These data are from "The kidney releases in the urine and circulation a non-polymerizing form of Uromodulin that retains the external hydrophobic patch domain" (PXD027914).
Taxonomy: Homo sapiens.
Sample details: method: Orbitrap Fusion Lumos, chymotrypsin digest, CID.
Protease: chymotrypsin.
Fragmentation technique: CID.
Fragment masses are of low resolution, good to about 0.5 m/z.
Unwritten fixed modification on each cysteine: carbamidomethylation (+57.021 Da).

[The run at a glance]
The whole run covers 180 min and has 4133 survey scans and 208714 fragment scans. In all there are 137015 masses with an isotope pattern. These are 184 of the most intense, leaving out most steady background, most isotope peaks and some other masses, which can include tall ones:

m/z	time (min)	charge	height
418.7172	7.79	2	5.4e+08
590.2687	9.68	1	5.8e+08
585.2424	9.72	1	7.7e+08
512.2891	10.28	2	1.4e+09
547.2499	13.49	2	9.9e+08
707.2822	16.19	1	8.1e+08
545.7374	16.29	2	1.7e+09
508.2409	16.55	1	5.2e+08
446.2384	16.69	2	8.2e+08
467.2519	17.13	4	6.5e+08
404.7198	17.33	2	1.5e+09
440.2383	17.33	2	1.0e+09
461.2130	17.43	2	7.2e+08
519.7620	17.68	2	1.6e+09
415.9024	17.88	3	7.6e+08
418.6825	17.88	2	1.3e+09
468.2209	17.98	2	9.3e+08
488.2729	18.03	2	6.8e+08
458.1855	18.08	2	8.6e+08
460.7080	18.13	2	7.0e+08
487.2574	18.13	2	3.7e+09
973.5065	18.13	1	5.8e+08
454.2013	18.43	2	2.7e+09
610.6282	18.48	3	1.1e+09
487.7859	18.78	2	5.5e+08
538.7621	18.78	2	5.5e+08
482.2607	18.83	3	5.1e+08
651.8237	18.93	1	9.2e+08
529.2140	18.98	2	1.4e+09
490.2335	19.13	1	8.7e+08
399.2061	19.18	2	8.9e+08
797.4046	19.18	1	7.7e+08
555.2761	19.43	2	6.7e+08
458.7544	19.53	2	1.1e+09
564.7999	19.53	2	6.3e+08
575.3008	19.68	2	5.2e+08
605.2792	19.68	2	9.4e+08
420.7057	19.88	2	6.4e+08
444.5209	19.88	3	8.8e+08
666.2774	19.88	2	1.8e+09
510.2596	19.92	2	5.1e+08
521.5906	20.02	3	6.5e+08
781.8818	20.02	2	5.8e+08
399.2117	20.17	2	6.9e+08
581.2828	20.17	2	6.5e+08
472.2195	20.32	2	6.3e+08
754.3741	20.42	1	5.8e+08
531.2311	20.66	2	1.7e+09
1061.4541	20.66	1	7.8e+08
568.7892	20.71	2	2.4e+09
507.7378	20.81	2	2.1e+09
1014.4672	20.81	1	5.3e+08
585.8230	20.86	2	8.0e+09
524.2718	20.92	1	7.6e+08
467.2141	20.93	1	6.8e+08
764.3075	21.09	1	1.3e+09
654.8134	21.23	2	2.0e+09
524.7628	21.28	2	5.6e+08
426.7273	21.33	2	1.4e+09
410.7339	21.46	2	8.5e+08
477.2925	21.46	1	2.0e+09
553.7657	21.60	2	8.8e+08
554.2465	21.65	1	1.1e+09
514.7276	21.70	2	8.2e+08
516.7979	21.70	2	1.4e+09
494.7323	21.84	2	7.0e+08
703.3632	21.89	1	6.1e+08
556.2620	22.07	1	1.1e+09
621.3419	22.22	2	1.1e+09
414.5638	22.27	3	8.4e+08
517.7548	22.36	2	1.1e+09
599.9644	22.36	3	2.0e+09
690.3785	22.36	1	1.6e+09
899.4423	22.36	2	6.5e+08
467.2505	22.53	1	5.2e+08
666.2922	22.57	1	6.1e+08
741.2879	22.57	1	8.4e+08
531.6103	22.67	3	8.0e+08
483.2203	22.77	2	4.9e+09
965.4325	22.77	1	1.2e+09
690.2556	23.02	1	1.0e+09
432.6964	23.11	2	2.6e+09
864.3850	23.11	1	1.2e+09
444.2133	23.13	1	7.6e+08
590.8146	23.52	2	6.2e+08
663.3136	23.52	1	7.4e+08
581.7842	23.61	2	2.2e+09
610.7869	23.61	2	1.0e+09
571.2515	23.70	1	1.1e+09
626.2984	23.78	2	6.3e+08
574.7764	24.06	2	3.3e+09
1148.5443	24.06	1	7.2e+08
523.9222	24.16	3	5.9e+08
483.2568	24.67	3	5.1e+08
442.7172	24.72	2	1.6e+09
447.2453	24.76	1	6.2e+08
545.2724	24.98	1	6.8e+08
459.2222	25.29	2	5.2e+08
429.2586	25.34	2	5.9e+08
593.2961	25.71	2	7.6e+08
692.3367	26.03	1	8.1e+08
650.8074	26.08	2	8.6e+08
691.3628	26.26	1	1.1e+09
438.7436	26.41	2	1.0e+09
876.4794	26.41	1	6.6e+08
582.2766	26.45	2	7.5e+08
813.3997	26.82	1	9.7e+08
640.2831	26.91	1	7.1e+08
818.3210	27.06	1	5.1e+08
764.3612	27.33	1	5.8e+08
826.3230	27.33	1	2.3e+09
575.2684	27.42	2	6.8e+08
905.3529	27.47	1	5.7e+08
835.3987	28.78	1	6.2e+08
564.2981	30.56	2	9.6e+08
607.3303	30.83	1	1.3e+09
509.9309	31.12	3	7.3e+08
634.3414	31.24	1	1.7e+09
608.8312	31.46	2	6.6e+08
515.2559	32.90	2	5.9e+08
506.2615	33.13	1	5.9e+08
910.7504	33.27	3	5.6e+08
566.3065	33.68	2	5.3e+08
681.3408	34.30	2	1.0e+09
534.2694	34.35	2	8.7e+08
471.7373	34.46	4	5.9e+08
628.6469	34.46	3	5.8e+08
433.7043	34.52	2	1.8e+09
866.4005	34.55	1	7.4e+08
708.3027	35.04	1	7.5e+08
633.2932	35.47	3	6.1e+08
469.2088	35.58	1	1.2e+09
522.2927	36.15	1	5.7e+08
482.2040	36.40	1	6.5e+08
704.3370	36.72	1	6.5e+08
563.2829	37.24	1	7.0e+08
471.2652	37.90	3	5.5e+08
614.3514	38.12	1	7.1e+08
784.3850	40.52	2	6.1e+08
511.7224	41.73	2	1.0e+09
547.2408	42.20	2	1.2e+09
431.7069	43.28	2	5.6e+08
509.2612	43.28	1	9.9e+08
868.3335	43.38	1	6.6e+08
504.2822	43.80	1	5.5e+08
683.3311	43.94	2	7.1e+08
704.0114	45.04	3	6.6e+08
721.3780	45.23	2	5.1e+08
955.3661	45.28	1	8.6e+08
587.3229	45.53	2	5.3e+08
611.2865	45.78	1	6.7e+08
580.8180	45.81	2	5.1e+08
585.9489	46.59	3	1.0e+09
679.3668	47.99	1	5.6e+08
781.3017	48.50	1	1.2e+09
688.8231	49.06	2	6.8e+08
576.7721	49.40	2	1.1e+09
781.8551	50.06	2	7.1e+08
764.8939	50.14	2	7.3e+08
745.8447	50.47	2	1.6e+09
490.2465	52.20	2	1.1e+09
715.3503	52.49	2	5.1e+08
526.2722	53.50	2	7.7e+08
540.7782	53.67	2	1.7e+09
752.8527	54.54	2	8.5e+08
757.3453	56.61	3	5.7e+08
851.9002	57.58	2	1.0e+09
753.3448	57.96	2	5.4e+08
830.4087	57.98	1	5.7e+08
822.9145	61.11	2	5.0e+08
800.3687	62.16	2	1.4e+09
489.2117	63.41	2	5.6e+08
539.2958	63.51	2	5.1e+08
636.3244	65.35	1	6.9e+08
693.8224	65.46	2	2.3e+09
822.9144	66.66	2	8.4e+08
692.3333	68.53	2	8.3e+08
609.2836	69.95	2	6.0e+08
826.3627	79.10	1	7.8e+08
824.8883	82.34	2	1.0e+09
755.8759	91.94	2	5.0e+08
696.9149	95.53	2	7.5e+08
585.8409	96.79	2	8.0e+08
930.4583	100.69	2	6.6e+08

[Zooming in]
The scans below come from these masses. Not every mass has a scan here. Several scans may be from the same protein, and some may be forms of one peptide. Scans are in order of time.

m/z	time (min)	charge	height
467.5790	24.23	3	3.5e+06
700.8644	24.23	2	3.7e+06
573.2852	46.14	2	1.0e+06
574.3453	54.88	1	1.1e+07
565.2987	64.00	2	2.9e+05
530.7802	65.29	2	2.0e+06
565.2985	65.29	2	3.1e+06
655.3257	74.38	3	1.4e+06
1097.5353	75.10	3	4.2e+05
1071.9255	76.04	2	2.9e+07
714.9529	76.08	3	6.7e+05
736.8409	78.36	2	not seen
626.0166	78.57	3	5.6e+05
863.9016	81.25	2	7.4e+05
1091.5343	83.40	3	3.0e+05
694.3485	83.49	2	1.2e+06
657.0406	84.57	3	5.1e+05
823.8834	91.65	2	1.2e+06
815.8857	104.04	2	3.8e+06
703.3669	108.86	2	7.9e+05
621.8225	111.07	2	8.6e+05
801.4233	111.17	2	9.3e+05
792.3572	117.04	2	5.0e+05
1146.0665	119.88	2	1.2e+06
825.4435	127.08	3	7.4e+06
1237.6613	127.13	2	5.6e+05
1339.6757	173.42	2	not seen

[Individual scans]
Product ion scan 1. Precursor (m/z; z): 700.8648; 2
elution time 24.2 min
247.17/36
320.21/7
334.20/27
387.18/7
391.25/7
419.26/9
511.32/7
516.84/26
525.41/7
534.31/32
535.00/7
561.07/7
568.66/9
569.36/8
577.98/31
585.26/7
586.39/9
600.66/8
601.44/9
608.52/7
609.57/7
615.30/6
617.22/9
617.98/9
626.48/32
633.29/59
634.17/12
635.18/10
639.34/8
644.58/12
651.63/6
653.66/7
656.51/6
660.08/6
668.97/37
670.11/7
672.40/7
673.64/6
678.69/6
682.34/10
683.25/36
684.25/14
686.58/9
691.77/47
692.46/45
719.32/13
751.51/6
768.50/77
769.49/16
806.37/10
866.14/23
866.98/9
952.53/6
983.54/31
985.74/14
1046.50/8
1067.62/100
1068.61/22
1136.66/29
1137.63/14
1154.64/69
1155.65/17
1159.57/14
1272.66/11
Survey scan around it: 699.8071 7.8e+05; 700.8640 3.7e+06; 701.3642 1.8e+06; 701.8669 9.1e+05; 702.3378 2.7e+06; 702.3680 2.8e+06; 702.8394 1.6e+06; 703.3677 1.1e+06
Annotated peaks: 1067.62: b9, 768.50: b6, 1154.64: b10, 633.29: y6, 691.77: precursor-18^2+, 247.17: y2, 626.48: b11^2+, 534.31: b9^2+, 577.98: b10^2+, 1136.66: b10-18, 334.20: y3, 1068.61: b9 iso1, 1155.65: b10 iso1, 769.49: b6 iso1, 1159.57: y10, 634.17: y6 iso1, 1272.66: y11, 639.34: b5, 1046.50: y9, 511.32: b4, 615.30: y6-18, 952.53: b8, 751.51: b6-17
Best match: KIIRQEPSDSPM (confidence 0.99)
From: Desmoglein-1 (DSG1, Q02413), a common contaminant

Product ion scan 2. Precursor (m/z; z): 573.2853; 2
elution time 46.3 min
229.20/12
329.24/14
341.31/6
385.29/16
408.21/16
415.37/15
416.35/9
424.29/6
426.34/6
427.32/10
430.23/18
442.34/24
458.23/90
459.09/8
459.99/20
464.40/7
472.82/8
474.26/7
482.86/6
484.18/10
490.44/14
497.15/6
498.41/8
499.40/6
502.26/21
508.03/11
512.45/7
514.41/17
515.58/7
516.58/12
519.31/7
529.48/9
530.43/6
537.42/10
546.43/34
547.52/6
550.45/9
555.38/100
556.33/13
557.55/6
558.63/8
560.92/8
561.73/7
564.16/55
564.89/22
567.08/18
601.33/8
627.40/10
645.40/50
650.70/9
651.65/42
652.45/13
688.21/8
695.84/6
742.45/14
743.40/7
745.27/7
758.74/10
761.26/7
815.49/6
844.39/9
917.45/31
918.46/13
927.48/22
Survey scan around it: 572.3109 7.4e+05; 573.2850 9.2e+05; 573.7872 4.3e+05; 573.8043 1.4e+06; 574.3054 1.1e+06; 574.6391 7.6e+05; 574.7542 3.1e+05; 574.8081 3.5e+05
Annotated peaks: 564.16: precursor-18^2+, 917.45: b8, 927.48: y8, 502.26: b5-17, 514.41: y4, 385.29: y3, 742.45: y6, 918.46: b8 iso1, 229.20: y2, 627.40: y5, 519.31: b5, 515.58: y4 iso1, 464.40: y8^2+, 761.26: b7
Best match: SMGQDLERPL (confidence 0.99)
From: Desmoglein-1 (DSG1, Q02413), a common contaminant

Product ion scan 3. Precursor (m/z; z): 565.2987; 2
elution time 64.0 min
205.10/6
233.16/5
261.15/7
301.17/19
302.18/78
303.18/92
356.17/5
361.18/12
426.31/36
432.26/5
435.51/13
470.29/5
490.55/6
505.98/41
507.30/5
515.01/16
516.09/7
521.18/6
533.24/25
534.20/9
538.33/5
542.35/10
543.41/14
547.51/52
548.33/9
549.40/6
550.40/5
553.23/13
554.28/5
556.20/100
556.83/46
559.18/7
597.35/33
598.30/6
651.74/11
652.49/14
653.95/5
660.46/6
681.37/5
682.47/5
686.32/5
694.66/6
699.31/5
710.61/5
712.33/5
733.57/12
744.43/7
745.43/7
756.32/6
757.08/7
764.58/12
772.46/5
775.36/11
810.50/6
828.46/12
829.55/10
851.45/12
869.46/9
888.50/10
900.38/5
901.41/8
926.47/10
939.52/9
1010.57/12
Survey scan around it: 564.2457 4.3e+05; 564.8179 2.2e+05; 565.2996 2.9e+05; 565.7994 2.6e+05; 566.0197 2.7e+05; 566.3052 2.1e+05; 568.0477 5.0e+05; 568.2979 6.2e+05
Annotated peaks: 556.20: precursor-18^2+, 597.35: b6, 533.24: y5, 1010.57: b10, 851.45: y9-18, 869.46: y9, 534.20: y5 iso1, 939.52: b9, 261.15: b2, 598.30: b6 iso1, 233.16: a2, 712.33: b7, 772.46: y8
Best match: IFPPAADQVAT (confidence 0.99)

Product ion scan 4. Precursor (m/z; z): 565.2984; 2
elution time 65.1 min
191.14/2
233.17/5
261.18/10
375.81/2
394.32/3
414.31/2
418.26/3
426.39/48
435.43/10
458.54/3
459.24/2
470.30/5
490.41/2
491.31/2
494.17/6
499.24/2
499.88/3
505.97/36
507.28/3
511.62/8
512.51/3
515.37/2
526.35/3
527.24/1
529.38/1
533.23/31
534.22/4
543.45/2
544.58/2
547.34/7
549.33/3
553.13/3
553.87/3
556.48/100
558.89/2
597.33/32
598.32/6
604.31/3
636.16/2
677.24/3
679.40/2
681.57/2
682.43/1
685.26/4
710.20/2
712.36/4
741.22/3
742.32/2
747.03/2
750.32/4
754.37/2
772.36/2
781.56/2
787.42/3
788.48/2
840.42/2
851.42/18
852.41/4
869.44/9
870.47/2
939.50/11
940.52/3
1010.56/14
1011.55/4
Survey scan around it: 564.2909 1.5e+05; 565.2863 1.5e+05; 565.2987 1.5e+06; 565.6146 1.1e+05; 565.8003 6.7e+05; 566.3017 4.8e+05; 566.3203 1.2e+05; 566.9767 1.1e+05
The same precursor as scan 3. Recurring here: scan 3's b2, b6, b7, b9, b10, y5 and y9.
Annotated peaks: 556.48: precursor-18^2+, 597.33: b6, 533.23: y5, 851.42: y9-18, 1010.56: b10, 939.50: b9, 261.18: b2, 869.44: y9, 598.32: b6 iso1, 233.17: a2, 1011.55: b10 iso1, 712.36: b7, 534.22: y5 iso1, 526.35: b5, 418.26: y4, 940.52: b9 iso1, 604.31: y6, 870.47: y9 iso1, 754.37: y8-18, 840.42: b8, 191.14: y2, 527.24: b5 iso1
Best match: IFPPAADQVAT (confidence 0.99)

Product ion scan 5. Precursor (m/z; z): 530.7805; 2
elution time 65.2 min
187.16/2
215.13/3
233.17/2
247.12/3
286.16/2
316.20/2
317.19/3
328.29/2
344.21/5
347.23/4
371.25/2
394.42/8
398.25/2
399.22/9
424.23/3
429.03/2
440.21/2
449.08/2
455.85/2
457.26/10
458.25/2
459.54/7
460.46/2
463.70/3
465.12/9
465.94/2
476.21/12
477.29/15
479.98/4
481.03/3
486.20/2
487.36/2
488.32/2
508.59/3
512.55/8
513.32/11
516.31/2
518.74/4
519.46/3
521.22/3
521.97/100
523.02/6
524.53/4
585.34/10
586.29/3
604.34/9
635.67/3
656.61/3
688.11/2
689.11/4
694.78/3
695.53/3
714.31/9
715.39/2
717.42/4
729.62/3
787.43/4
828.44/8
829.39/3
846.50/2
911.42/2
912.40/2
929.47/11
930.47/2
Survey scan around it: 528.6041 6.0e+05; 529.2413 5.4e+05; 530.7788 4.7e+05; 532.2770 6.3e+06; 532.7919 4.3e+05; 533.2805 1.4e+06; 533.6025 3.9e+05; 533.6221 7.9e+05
Annotated peaks: 521.97: precursor-18^2+, 476.21: y4, 929.47: b8, 457.26: b4, 585.34: b5, 604.34: y5, 714.31: b6, 344.21: b3, 717.42: y6, 347.23: y3, 233.17: y2, 187.16: a2, 715.39: b6 iso1, 930.47: b8 iso1, 912.40: b8-17, 911.42: b8-18, 316.20: a3
Best match: TIEIQENTL (confidence 0.99)
From: Desmoglein-1 (DSG1, Q02413), a common contaminant

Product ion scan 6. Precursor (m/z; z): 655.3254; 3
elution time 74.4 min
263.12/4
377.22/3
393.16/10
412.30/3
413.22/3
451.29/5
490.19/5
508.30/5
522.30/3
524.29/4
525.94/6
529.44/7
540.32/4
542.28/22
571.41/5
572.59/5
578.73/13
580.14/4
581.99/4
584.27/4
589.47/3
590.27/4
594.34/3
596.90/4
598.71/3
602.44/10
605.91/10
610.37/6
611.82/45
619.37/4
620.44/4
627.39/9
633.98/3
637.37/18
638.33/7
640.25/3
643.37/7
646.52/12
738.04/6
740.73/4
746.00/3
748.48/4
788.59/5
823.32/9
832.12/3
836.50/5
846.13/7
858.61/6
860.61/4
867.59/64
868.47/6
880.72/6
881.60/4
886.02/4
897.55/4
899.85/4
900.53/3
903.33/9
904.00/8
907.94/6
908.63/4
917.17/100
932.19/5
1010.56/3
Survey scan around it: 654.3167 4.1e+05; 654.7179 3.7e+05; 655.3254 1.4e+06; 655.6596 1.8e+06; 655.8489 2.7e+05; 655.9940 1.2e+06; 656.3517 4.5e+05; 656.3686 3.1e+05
Annotated peaks: 917.17: b18^2+, 867.59: b17^2+, 611.82: b18^3+, 542.28: y6-17, 578.73: b17^3+, 646.52: b12^2+, 823.32: b8, 903.33: y17^2+, 846.13: y16^2+, 738.04: y14^2+, 571.41: y11^2+, 490.19: b5
Best match: TGDDTPHVPDEKLGEAAVL (confidence 0.99)
From: Acid sphingomyelinase-like phosphodiesterase 3b (SMPDL3B, Q92485)

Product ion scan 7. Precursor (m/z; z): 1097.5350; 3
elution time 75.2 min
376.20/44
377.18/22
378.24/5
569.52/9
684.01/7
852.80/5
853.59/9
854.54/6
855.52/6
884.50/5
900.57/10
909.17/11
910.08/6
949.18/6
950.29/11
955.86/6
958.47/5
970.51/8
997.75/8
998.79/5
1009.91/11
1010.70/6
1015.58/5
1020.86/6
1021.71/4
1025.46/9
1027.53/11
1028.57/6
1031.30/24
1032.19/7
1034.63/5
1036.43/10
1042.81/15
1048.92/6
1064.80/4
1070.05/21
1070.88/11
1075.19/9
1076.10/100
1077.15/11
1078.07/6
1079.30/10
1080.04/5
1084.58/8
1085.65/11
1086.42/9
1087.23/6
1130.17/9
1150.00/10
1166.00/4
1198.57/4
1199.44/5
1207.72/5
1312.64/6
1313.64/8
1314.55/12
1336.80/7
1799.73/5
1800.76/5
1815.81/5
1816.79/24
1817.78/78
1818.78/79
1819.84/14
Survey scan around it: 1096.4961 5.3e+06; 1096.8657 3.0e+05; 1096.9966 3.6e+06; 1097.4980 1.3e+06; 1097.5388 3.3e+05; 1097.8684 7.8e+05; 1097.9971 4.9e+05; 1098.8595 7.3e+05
Annotated peaks: 1076.10: b21^2+, 950.29: y17^2+, 1009.91: b20-18^2+, 1085.65: y20^2+, 1036.43: y9 or y19^2+, 1150.00: y21^2+, 569.52: y10^2+
Best match: VVTGNM[Oxidation]GSNDKVGDFVATDLDTGRPSTTVRY picked at isotope +2 (confidence 0.50)
From: Desmoglein-1 (DSG1, Q02413), a common contaminant, if the peptide is right

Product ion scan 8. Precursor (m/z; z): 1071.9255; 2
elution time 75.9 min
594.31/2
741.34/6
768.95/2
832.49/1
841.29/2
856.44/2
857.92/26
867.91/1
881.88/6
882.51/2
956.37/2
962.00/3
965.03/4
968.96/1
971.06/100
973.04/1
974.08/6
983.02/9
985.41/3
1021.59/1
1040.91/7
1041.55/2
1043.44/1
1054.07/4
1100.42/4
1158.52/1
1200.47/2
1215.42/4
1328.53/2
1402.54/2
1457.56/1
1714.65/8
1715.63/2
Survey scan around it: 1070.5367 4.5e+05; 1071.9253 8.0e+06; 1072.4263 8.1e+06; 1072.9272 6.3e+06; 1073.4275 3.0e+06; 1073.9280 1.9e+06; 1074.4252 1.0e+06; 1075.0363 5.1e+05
Annotated peaks: 971.06: y15^2+, 857.92: y13^2+, 983.02: b16^2+, 1714.65: y13, 741.34: y5, 1100.42: y8, 1215.42: y9, 962.00: y15-18^2+, 985.41: y7, 1328.53: y10, 1715.63: y13 iso1, 1402.54: b12, 856.44: y6, 594.31: y4, 1043.44: b9, 1158.52: b10
Best match: TTPEPCELDDEDFRCVC (confidence 0.90)

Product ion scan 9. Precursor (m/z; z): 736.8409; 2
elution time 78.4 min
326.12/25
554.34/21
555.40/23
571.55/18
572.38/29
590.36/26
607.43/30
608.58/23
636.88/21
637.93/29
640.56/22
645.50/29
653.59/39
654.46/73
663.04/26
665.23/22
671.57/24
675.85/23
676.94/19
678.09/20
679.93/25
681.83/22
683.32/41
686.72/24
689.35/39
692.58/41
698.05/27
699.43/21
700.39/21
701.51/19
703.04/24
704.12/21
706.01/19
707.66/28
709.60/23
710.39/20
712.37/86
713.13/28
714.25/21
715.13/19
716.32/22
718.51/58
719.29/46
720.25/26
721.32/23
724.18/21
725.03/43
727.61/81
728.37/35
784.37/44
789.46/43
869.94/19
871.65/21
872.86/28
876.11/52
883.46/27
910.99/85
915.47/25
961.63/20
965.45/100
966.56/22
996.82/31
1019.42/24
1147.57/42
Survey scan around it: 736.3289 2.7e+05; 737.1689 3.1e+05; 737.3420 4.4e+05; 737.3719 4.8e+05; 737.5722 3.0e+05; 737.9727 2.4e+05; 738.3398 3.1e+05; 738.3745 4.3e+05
Annotated peaks: 727.61: precursor-18^2+, 654.46: b12^2+, 784.37: y7, 1147.57: b11, 689.35: b6, 572.38: b5-18, 637.93: y11^2+, 883.46: y8, 590.36: b5, 326.12: y2, 915.47: b8-17, 1019.42: b9
Best match: VVEDFVKDSGACF (confidence 0.99)
From: Glutamine amidotransferase-like class 1 domain-containing protein 1 (GATD1, Q8NB37)

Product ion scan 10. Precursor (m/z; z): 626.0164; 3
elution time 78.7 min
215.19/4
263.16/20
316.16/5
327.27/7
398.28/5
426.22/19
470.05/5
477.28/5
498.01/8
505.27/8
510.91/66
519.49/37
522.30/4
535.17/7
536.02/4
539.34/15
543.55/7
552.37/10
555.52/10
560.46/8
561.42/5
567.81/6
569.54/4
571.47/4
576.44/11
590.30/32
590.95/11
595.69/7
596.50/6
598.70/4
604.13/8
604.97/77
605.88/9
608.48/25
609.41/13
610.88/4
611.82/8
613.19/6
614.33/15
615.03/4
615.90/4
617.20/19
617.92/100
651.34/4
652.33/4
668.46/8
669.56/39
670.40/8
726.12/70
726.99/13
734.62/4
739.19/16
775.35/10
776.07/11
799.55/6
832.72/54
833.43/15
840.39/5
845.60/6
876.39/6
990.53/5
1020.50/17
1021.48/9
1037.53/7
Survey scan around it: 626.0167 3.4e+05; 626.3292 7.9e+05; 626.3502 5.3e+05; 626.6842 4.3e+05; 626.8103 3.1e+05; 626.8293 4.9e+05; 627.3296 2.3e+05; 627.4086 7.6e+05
Annotated peaks: 604.97: y11^2+, 726.12: y13^2+, 832.72: y15^2+, 669.56: y12^2+, 426.22: b4, 539.34: b5, 576.44: y10^2+, 555.52: y15^3+ or y5, 775.35: y14^2+, 668.46: b6, 327.27: b3, 522.30: b5-17, 651.34: b6-17
Best match: VLNVIEGPVFRPGSKTY (confidence 0.99)
From: Desmoglein-1 (DSG1, Q02413), a common contaminant

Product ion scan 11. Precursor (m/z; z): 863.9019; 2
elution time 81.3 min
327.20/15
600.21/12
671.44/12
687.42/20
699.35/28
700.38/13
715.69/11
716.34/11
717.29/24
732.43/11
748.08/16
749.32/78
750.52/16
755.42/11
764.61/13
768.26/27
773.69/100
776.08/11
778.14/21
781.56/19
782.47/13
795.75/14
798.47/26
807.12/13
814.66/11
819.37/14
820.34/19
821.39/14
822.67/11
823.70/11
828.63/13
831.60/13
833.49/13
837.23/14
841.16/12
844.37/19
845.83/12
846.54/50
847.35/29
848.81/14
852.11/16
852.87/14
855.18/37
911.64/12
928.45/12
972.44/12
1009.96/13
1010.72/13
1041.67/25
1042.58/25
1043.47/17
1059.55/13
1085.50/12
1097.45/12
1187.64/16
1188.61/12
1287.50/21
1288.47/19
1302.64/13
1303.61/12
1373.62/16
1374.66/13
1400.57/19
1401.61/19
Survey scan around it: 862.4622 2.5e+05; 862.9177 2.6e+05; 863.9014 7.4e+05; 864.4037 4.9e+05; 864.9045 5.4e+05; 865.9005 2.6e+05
Annotated peaks: 773.69: b14^2+, 855.18: precursor-18^2+, 1287.50: y11, 1288.47: y11 iso1, 1401.61: y12 iso1, 1400.57: y12, 1187.64: b10, 1373.62: b12, 327.20: b3, 807.12: y14^2+, 1374.66: b12 iso1, 1302.64: b11, 1303.61: b11 iso1, 1188.61: b10 iso1, 911.64: b8, 1085.50: y9, 972.44: y8, 755.42: b7
Best match: NLVISDLRM[Oxidation]EDAGDY (confidence 0.99)
From: SLAM family member 5 (CD84, Q9UIB8)

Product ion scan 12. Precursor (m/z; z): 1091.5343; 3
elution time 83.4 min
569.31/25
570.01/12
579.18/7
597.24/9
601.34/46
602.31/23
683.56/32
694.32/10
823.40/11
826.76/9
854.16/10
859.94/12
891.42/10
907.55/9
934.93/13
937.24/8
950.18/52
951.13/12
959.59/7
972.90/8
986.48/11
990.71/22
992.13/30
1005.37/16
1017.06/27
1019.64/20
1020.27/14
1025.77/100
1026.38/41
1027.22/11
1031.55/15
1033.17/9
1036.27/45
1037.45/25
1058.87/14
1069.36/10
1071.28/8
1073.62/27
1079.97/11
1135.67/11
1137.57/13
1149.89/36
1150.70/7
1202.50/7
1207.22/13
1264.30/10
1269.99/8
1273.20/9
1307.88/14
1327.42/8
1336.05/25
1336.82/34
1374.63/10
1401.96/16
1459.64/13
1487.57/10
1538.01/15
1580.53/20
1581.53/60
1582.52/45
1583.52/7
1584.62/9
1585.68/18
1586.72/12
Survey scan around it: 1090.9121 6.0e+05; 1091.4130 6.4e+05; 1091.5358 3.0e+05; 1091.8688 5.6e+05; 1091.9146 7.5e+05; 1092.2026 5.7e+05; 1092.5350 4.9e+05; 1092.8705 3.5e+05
Annotated peaks: 1025.77: y29^3+, 1581.53: y14, 950.18: y17^2+, 1036.27: y9, 1582.52: y14 iso1, 1149.89: y21^2+, 683.56: y12^2+, 569.31: y10^2+, 1336.05: y25^2+, 1037.45: y9 iso1, 1401.96: y26^2+, 1307.88: y24^2+, 1137.57: y10, 1207.22: y22^2+, 934.93: y26^3+, 823.40: y7, 1487.57: y28^2+, 1264.30: y23^2+, 1374.63: b14, 826.76: y15^2+, 1202.50: b12
Best match: VVTGNMGSNDKVGDFVATDLDTGRPSTTVRY (confidence 0.99)
From: Desmoglein-1 (DSG1, Q02413), a common contaminant

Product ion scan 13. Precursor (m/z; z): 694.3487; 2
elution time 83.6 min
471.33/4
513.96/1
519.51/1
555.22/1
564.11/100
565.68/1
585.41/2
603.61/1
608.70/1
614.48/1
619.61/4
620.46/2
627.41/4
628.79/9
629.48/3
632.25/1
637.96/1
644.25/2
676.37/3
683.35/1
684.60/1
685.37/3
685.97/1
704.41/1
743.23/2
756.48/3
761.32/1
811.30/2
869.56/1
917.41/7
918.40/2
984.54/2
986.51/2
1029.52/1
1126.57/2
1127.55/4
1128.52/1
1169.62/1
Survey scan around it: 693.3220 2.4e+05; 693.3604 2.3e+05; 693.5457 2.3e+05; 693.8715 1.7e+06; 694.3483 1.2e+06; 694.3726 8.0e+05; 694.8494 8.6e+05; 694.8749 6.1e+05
Compared with scan 2, this peptide measures about 242.13 Da heavier. The peaks in common include scan 2's b8. Moved by the same mass: that scan's y2 to 471.33 (y4 here), y3 to 627.41 (y5 here), y4 to 756.48 (y6 here), y6 to 984.54 (y8 here).
Annotated peaks: 564.11: b10^2+, 628.79: b11^2+, 917.41: b8, 627.41: y5, 471.33: y4, 1127.55: b10, 685.37: precursor-18^2+, 756.48: y6, 984.54: y8, 918.40: b8 iso1, 1128.52: b10 iso1
Best match: SMGQDLERPLEL (confidence 0.99)
From: Desmoglein-1 (DSG1, Q02413), a common contaminant

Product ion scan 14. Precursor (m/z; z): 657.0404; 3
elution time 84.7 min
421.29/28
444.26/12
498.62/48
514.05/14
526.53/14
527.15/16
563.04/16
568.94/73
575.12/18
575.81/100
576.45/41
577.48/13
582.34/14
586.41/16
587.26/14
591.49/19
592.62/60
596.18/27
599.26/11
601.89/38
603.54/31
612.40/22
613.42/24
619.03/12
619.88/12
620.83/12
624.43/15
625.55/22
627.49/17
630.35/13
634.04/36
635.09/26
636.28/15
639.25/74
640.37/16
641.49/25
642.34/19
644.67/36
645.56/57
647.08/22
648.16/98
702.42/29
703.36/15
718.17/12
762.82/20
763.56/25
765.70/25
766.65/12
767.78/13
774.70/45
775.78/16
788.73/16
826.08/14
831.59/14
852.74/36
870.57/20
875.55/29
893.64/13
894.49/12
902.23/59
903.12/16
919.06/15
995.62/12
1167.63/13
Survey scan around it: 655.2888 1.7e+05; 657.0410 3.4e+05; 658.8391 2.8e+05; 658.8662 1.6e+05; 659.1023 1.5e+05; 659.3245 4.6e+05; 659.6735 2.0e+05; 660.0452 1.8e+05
Annotated peaks: 568.94: b17^3+, 902.23: b18^2+, 774.70: b16^2+, 601.89: b18^3+, 852.74: b17^2+, 634.04: b13^2+, 702.42: y6, 421.29: y3, 703.36: y6 iso1, 718.17: b15^2+, 444.26: b4
Best match: KTTLPGVVNGANNPAIRVF picked at isotope +1 (confidence 0.98)
From: Acid sphingomyelinase-like phosphodiesterase 3b (SMPDL3B, Q92485)

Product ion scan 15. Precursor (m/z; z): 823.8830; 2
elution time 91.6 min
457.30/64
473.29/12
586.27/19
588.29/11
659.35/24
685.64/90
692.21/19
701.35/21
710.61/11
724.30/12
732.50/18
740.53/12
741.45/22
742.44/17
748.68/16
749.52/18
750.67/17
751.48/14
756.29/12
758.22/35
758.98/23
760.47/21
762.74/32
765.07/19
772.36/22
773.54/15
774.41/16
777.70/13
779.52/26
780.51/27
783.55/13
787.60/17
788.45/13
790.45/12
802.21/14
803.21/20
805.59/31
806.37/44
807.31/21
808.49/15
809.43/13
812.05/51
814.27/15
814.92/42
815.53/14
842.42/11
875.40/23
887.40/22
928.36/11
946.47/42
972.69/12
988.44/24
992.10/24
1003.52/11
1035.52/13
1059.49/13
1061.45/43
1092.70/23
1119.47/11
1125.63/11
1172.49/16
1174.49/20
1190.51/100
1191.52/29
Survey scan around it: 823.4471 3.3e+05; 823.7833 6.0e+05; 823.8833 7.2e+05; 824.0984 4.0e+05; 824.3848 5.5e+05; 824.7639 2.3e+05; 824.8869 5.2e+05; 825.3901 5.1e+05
Annotated peaks: 1190.51: b11, 457.30: y4, 1061.45: b10, 946.47: b9, 814.92: precursor-18^2+, 1191.52: b11 iso1, 659.35: b6, 988.44: y9, 875.40: b8, 772.36: y7, 887.40: y8, 760.47: b7, 701.35: y6, 1174.49: y11, 586.27: y5, 1172.49: b11-18, 1059.49: y10, 473.29: b4, 588.29: b5, 928.36: b9-18
Best match: VM[Oxidation]ILN[Deamidated]ATDADEPNNL (confidence 0.99)
From: Desmoglein-1 (DSG1, Q02413), a common contaminant

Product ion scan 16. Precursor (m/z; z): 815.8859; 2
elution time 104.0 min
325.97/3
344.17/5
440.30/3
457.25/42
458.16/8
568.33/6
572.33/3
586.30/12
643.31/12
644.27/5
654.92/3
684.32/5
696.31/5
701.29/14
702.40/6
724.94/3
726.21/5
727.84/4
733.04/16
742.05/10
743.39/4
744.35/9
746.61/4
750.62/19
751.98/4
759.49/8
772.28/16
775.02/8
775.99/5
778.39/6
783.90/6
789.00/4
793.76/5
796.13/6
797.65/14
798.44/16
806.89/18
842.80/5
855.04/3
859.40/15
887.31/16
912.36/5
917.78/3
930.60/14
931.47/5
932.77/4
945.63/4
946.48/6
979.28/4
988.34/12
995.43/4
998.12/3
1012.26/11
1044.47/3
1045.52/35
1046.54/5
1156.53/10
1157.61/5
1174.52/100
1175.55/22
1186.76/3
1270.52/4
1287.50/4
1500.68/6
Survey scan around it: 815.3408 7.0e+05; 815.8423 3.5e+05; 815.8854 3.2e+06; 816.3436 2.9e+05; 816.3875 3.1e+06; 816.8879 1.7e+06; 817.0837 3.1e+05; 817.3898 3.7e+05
Annotated peaks: nothing assigned
Best match: no reliable match

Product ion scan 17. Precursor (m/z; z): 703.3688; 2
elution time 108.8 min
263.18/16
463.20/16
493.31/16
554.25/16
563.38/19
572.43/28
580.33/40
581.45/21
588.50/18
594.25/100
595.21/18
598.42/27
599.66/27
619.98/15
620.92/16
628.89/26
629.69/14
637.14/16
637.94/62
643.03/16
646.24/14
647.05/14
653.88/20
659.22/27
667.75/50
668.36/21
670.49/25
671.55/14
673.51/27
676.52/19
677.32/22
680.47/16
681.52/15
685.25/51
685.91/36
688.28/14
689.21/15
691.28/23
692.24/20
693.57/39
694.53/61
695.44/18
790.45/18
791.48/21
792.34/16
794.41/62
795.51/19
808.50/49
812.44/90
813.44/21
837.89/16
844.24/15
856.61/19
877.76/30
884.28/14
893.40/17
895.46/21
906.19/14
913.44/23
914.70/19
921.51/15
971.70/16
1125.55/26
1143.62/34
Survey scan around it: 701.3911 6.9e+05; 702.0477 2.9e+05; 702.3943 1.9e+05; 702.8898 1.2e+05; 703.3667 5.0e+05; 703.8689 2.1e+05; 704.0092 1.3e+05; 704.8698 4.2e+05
Annotated peaks: 594.25: y5, 812.44: b7, 794.41: b7-18, 637.94: b11^2+, 694.53: precursor-18^2+, 808.50: y7, 580.33: b5-18, 693.57: y6, 1143.62: b10, 598.42: b5, 1125.55: b10-18, 913.44: b8, 895.46: b8-18, 813.44: b7 iso1, 795.51: b7-18 iso1, 595.21: y5 iso1, 493.31: y4, 263.18: y2, 921.51: y8
Best match: ENKILN[Deamidated]VTTEML (confidence 0.95)
From: Angiopoietin-related protein 1 (ANGPTL1, O95841)

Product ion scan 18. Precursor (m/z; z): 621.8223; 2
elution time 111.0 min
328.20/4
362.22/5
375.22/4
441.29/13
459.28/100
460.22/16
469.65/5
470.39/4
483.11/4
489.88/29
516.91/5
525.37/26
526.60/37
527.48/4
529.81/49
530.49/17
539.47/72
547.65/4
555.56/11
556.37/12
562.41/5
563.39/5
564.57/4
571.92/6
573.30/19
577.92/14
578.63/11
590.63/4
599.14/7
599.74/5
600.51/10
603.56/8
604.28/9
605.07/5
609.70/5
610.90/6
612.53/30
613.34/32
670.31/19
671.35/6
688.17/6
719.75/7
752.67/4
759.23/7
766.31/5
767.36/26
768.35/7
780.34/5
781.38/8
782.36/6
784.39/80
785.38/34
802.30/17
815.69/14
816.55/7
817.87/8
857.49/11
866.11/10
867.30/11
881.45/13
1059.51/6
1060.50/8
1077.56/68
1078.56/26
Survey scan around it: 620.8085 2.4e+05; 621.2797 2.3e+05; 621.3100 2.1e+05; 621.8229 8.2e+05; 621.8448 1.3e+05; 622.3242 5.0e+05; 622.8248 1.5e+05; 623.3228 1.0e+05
Annotated peaks: 459.28: y4, 784.39: b7, 1077.56: b10, 785.38: b7 iso1, 612.53: precursor-18^2+, 767.36: b7-17, 1078.56: b10 iso1, 670.31: b6, 573.30: y5, 802.30: y7, 460.22: y4 iso1, 441.29: b4, 881.45: b8, 556.37: y5-17, 1060.50: b10-17, 768.35: b7-17 iso1, 1059.51: b10-18, 362.22: y3, 766.31: b7-18, 328.20: b3
Best match: VLDINDNPPVF (confidence 0.99)
From: Desmoglein-1 (DSG1, Q02413) (or a close relative), a common contaminant

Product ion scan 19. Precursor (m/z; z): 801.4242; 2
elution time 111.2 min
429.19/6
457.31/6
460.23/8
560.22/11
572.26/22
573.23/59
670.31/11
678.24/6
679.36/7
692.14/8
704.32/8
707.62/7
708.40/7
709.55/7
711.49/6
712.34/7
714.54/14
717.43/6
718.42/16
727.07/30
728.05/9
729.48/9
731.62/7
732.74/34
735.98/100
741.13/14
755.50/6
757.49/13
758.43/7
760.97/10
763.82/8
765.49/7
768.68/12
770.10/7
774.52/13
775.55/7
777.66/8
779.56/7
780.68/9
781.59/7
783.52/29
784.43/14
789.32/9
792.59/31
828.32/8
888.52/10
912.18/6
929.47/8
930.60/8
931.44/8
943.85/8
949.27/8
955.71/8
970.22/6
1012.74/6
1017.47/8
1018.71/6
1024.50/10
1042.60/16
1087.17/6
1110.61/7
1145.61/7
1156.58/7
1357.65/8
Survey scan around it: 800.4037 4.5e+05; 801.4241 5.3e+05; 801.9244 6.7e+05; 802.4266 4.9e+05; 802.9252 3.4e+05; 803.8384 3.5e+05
Compared with scan 5, the neutral mass is about 541.29 Da heavier. Shared peaks include scan 5's b4, b6 and b8. Shifted by that mass: that scan's y2 to 774.52 (y7 here), y3 to 888.52 (y8 here), y5 to 1145.61 (y10 here).
Annotated peaks: 792.59: precursor-18^2+, 1042.60: b9, 714.54: b6, 757.49: y7-17, 774.52: y7, 560.22: y5, 1024.50: b9-18, 888.52: y8, 929.47: b8, 1357.65: b12, 828.32: b7, 1156.58: b10, 1145.61: y10, 775.55: y7 iso1, 758.43: y7-17 iso1, 457.31: b4
Best match: TIEIQENTLNSNLL (confidence 0.99)
From: Desmoglein-1 (DSG1, Q02413), a common contaminant

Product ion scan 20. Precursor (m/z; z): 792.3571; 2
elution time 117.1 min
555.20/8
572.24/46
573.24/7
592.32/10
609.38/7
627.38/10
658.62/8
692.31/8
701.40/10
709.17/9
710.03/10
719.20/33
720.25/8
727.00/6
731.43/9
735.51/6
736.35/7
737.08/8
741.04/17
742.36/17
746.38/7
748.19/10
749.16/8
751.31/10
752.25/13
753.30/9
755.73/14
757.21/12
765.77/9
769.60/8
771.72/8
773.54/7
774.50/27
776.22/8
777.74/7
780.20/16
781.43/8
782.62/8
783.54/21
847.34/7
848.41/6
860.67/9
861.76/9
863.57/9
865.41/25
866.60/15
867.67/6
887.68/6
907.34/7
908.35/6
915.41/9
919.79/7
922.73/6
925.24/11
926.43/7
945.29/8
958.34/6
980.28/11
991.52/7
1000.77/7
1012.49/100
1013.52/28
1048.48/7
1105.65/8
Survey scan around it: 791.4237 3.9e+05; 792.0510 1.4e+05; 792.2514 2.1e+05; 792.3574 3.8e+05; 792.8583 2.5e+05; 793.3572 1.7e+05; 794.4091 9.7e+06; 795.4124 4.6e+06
Annotated peaks: 1012.49: y9, 572.24: y5 or b5, 719.20: y6, 1013.52: y9 iso1, 865.41: b8, 783.54: precursor-18^2+, 866.60: b8 iso1, 915.41: y8, 720.25: y6 iso1, 555.20: b5-17, 847.34: b8-18
Best match: DINDNPPVFSM[Oxidation]ATF (confidence 0.90)
From: Desmoglein-1 (DSG1, Q02413), a common contaminant

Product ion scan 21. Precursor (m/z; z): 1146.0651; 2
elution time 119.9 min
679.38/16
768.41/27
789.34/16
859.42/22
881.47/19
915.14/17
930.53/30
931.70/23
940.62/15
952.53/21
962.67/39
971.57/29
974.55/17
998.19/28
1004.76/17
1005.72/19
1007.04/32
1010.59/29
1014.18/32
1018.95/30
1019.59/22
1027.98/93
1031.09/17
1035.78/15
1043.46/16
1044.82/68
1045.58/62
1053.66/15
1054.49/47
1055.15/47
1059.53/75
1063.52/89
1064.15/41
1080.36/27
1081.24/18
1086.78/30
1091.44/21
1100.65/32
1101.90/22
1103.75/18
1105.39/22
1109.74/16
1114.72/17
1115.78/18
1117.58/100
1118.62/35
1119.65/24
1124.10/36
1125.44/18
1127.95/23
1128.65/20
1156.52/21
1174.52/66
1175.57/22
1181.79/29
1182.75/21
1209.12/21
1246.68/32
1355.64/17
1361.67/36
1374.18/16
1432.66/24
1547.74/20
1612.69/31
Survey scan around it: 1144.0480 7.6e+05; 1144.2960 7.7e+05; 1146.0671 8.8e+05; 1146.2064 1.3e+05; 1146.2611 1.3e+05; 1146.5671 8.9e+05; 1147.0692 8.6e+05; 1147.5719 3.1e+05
Annotated peaks: 1117.58: y10, 1027.98: b19^2+, 1063.52: b20^2+, 1174.52: b11, 1361.67: y12, 1118.62: y10 iso1, 1246.68: y11, 1612.69: b15, 930.53: b9, 971.57: b18^2+, 1432.66: y13, 931.70: b9 iso1, 1175.57: b11 iso1, 859.42: b8, 1156.52: b11-18, 1547.74: y14, 974.55: y18^2+, 1031.09: y19^2+, 679.38: y6
Best match: VMILN[Deamidated]ATDADEPNNLNSKIAF (confidence 0.95)
From: Desmoglein-1 (DSG1, Q02413), a common contaminant

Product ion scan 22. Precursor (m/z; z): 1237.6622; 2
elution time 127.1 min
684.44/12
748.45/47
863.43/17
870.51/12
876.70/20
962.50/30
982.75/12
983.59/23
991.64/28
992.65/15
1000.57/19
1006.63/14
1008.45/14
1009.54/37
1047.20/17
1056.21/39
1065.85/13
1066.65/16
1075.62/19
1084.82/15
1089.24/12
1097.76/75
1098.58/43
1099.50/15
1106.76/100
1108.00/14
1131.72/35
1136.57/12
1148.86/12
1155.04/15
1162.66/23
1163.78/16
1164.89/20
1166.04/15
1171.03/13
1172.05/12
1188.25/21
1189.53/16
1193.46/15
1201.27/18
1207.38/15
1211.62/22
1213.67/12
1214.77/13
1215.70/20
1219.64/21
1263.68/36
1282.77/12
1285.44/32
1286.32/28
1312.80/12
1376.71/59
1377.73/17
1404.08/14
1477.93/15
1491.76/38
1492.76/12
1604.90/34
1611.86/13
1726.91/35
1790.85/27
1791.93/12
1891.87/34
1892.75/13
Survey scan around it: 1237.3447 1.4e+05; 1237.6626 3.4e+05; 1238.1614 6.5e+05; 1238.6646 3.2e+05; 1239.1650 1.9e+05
Annotated peaks: 1106.76: b20^2+, 1376.71: y12, 748.45: y6, 1056.21: b19^2+, 1491.76: y13, 1263.68: y11, 1131.72: y20^2+, 1726.91: b16, 1604.90: y14, 1891.87: y17, 962.50: y8, 1790.85: y16, 1162.66: y10, 983.59: b9, 1211.62: b11, 1188.25: y21^2+, 1075.62: y9, 1377.73: y12 iso1, 863.43: y7, 1163.78: y10 iso1, 1006.63: b18^2+, 1892.75: y17 iso1, 1611.86: b15, 870.51: b8, 1312.80: b12, 1791.93: y16 iso1, 684.44: b6, 1492.76: y13 iso1
Best match: VINQKTGEIN[Deamidated]ITSIVDREVTPF (confidence 0.99)
From: Desmoglein-1 (DSG1, Q02413), a common contaminant

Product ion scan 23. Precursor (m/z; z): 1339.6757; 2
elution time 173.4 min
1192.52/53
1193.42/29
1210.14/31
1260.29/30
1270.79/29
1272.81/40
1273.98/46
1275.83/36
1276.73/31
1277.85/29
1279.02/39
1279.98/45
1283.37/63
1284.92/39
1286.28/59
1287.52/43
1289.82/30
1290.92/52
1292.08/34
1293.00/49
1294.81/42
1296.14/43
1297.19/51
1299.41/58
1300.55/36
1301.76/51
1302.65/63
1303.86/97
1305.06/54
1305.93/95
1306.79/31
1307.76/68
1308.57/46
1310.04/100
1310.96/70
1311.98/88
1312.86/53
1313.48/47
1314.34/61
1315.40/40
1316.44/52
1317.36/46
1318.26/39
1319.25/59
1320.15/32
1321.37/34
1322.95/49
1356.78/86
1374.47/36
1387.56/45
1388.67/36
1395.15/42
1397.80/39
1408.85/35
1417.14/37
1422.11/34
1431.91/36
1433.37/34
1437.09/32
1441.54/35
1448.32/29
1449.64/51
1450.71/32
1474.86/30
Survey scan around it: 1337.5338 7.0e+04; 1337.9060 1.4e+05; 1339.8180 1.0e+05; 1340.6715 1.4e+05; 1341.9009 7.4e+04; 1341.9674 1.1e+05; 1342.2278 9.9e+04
Annotated peaks: nothing assigned
Best match: no confident match

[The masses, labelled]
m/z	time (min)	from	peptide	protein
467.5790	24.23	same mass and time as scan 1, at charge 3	KIIRQEPSDSPM	DSG1, a contaminant
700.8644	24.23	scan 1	KIIRQEPSDSPM	DSG1, a contaminant
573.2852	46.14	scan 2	SMGQDLERPL	DSG1, a contaminant
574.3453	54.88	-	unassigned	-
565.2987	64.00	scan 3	IFPPAADQVAT	-
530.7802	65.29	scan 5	TIEIQENTL	DSG1, a contaminant
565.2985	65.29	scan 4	IFPPAADQVAT	-
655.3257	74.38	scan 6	TGDDTPHVPDEKLGEAAVL	SMPDL3B
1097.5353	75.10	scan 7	VVTGNM[Oxidation]GSNDKVGDFVATDLDTGRPSTTVRY picked at isotope +2 (uncertain)	DSG1, a contaminant, if the peptide is right
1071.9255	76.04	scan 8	TTPEPCELDDEDFRCVC	-
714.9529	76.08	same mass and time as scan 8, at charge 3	TTPEPCELDDEDFRCVC	-
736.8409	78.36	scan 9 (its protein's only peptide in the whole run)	VVEDFVKDSGACF	GATD1 (rests on one peptide)
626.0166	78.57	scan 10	VLNVIEGPVFRPGSKTY	DSG1, a contaminant
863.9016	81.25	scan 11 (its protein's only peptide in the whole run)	NLVISDLRM[Oxidation]EDAGDY	CD84 (rests on one peptide)
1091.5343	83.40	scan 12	VVTGNMGSNDKVGDFVATDLDTGRPSTTVRY	DSG1, a contaminant
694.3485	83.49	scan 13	SMGQDLERPLEL	DSG1, a contaminant
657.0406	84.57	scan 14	KTTLPGVVNGANNPAIRVF picked at isotope +1	SMPDL3B
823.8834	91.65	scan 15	VM[Oxidation]ILN[Deamidated]ATDADEPNNL	DSG1, a contaminant
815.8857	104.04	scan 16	unassigned	-
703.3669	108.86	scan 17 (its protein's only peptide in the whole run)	ENKILN[Deamidated]VTTEML	ANGPTL1 (rests on one peptide)
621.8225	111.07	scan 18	VLDINDNPPVF	DSG1 (or a close relative), a contaminant
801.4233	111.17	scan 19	TIEIQENTLNSNLL	DSG1, a contaminant
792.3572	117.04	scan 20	DINDNPPVFSM[Oxidation]ATF	DSG1, a contaminant
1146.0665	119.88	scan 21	VMILN[Deamidated]ATDADEPNNLNSKIAF	DSG1, a contaminant
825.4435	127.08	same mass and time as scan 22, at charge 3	VINQKTGEIN[Deamidated]ITSIVDREVTPF	DSG1, a contaminant
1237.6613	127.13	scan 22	VINQKTGEIN[Deamidated]ITSIVDREVTPF	DSG1, a contaminant
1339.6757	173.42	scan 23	unassigned	-

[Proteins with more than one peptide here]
- Scans 1, 2, 5, 10, 12, 13, 15, 18, 19, 20, 21 and 22: 12 peptides of Desmoglein-1 (DSG1, Q02413), a common contaminant. These scans cover residues 101-122, 132-143, 147-162, 176-208, 275-288 and 376-423 of its 1049 residues. 1 of the peptides could also come from a close relative. Scan 7 may belong here too.
- Scans 6 and 14: 2 peptides of Acid sphingomyelinase-like phosphodiesterase 3b (SMPDL3B, Q92485). These scans cover residues 91-109 and 307-325 of its 455 residues.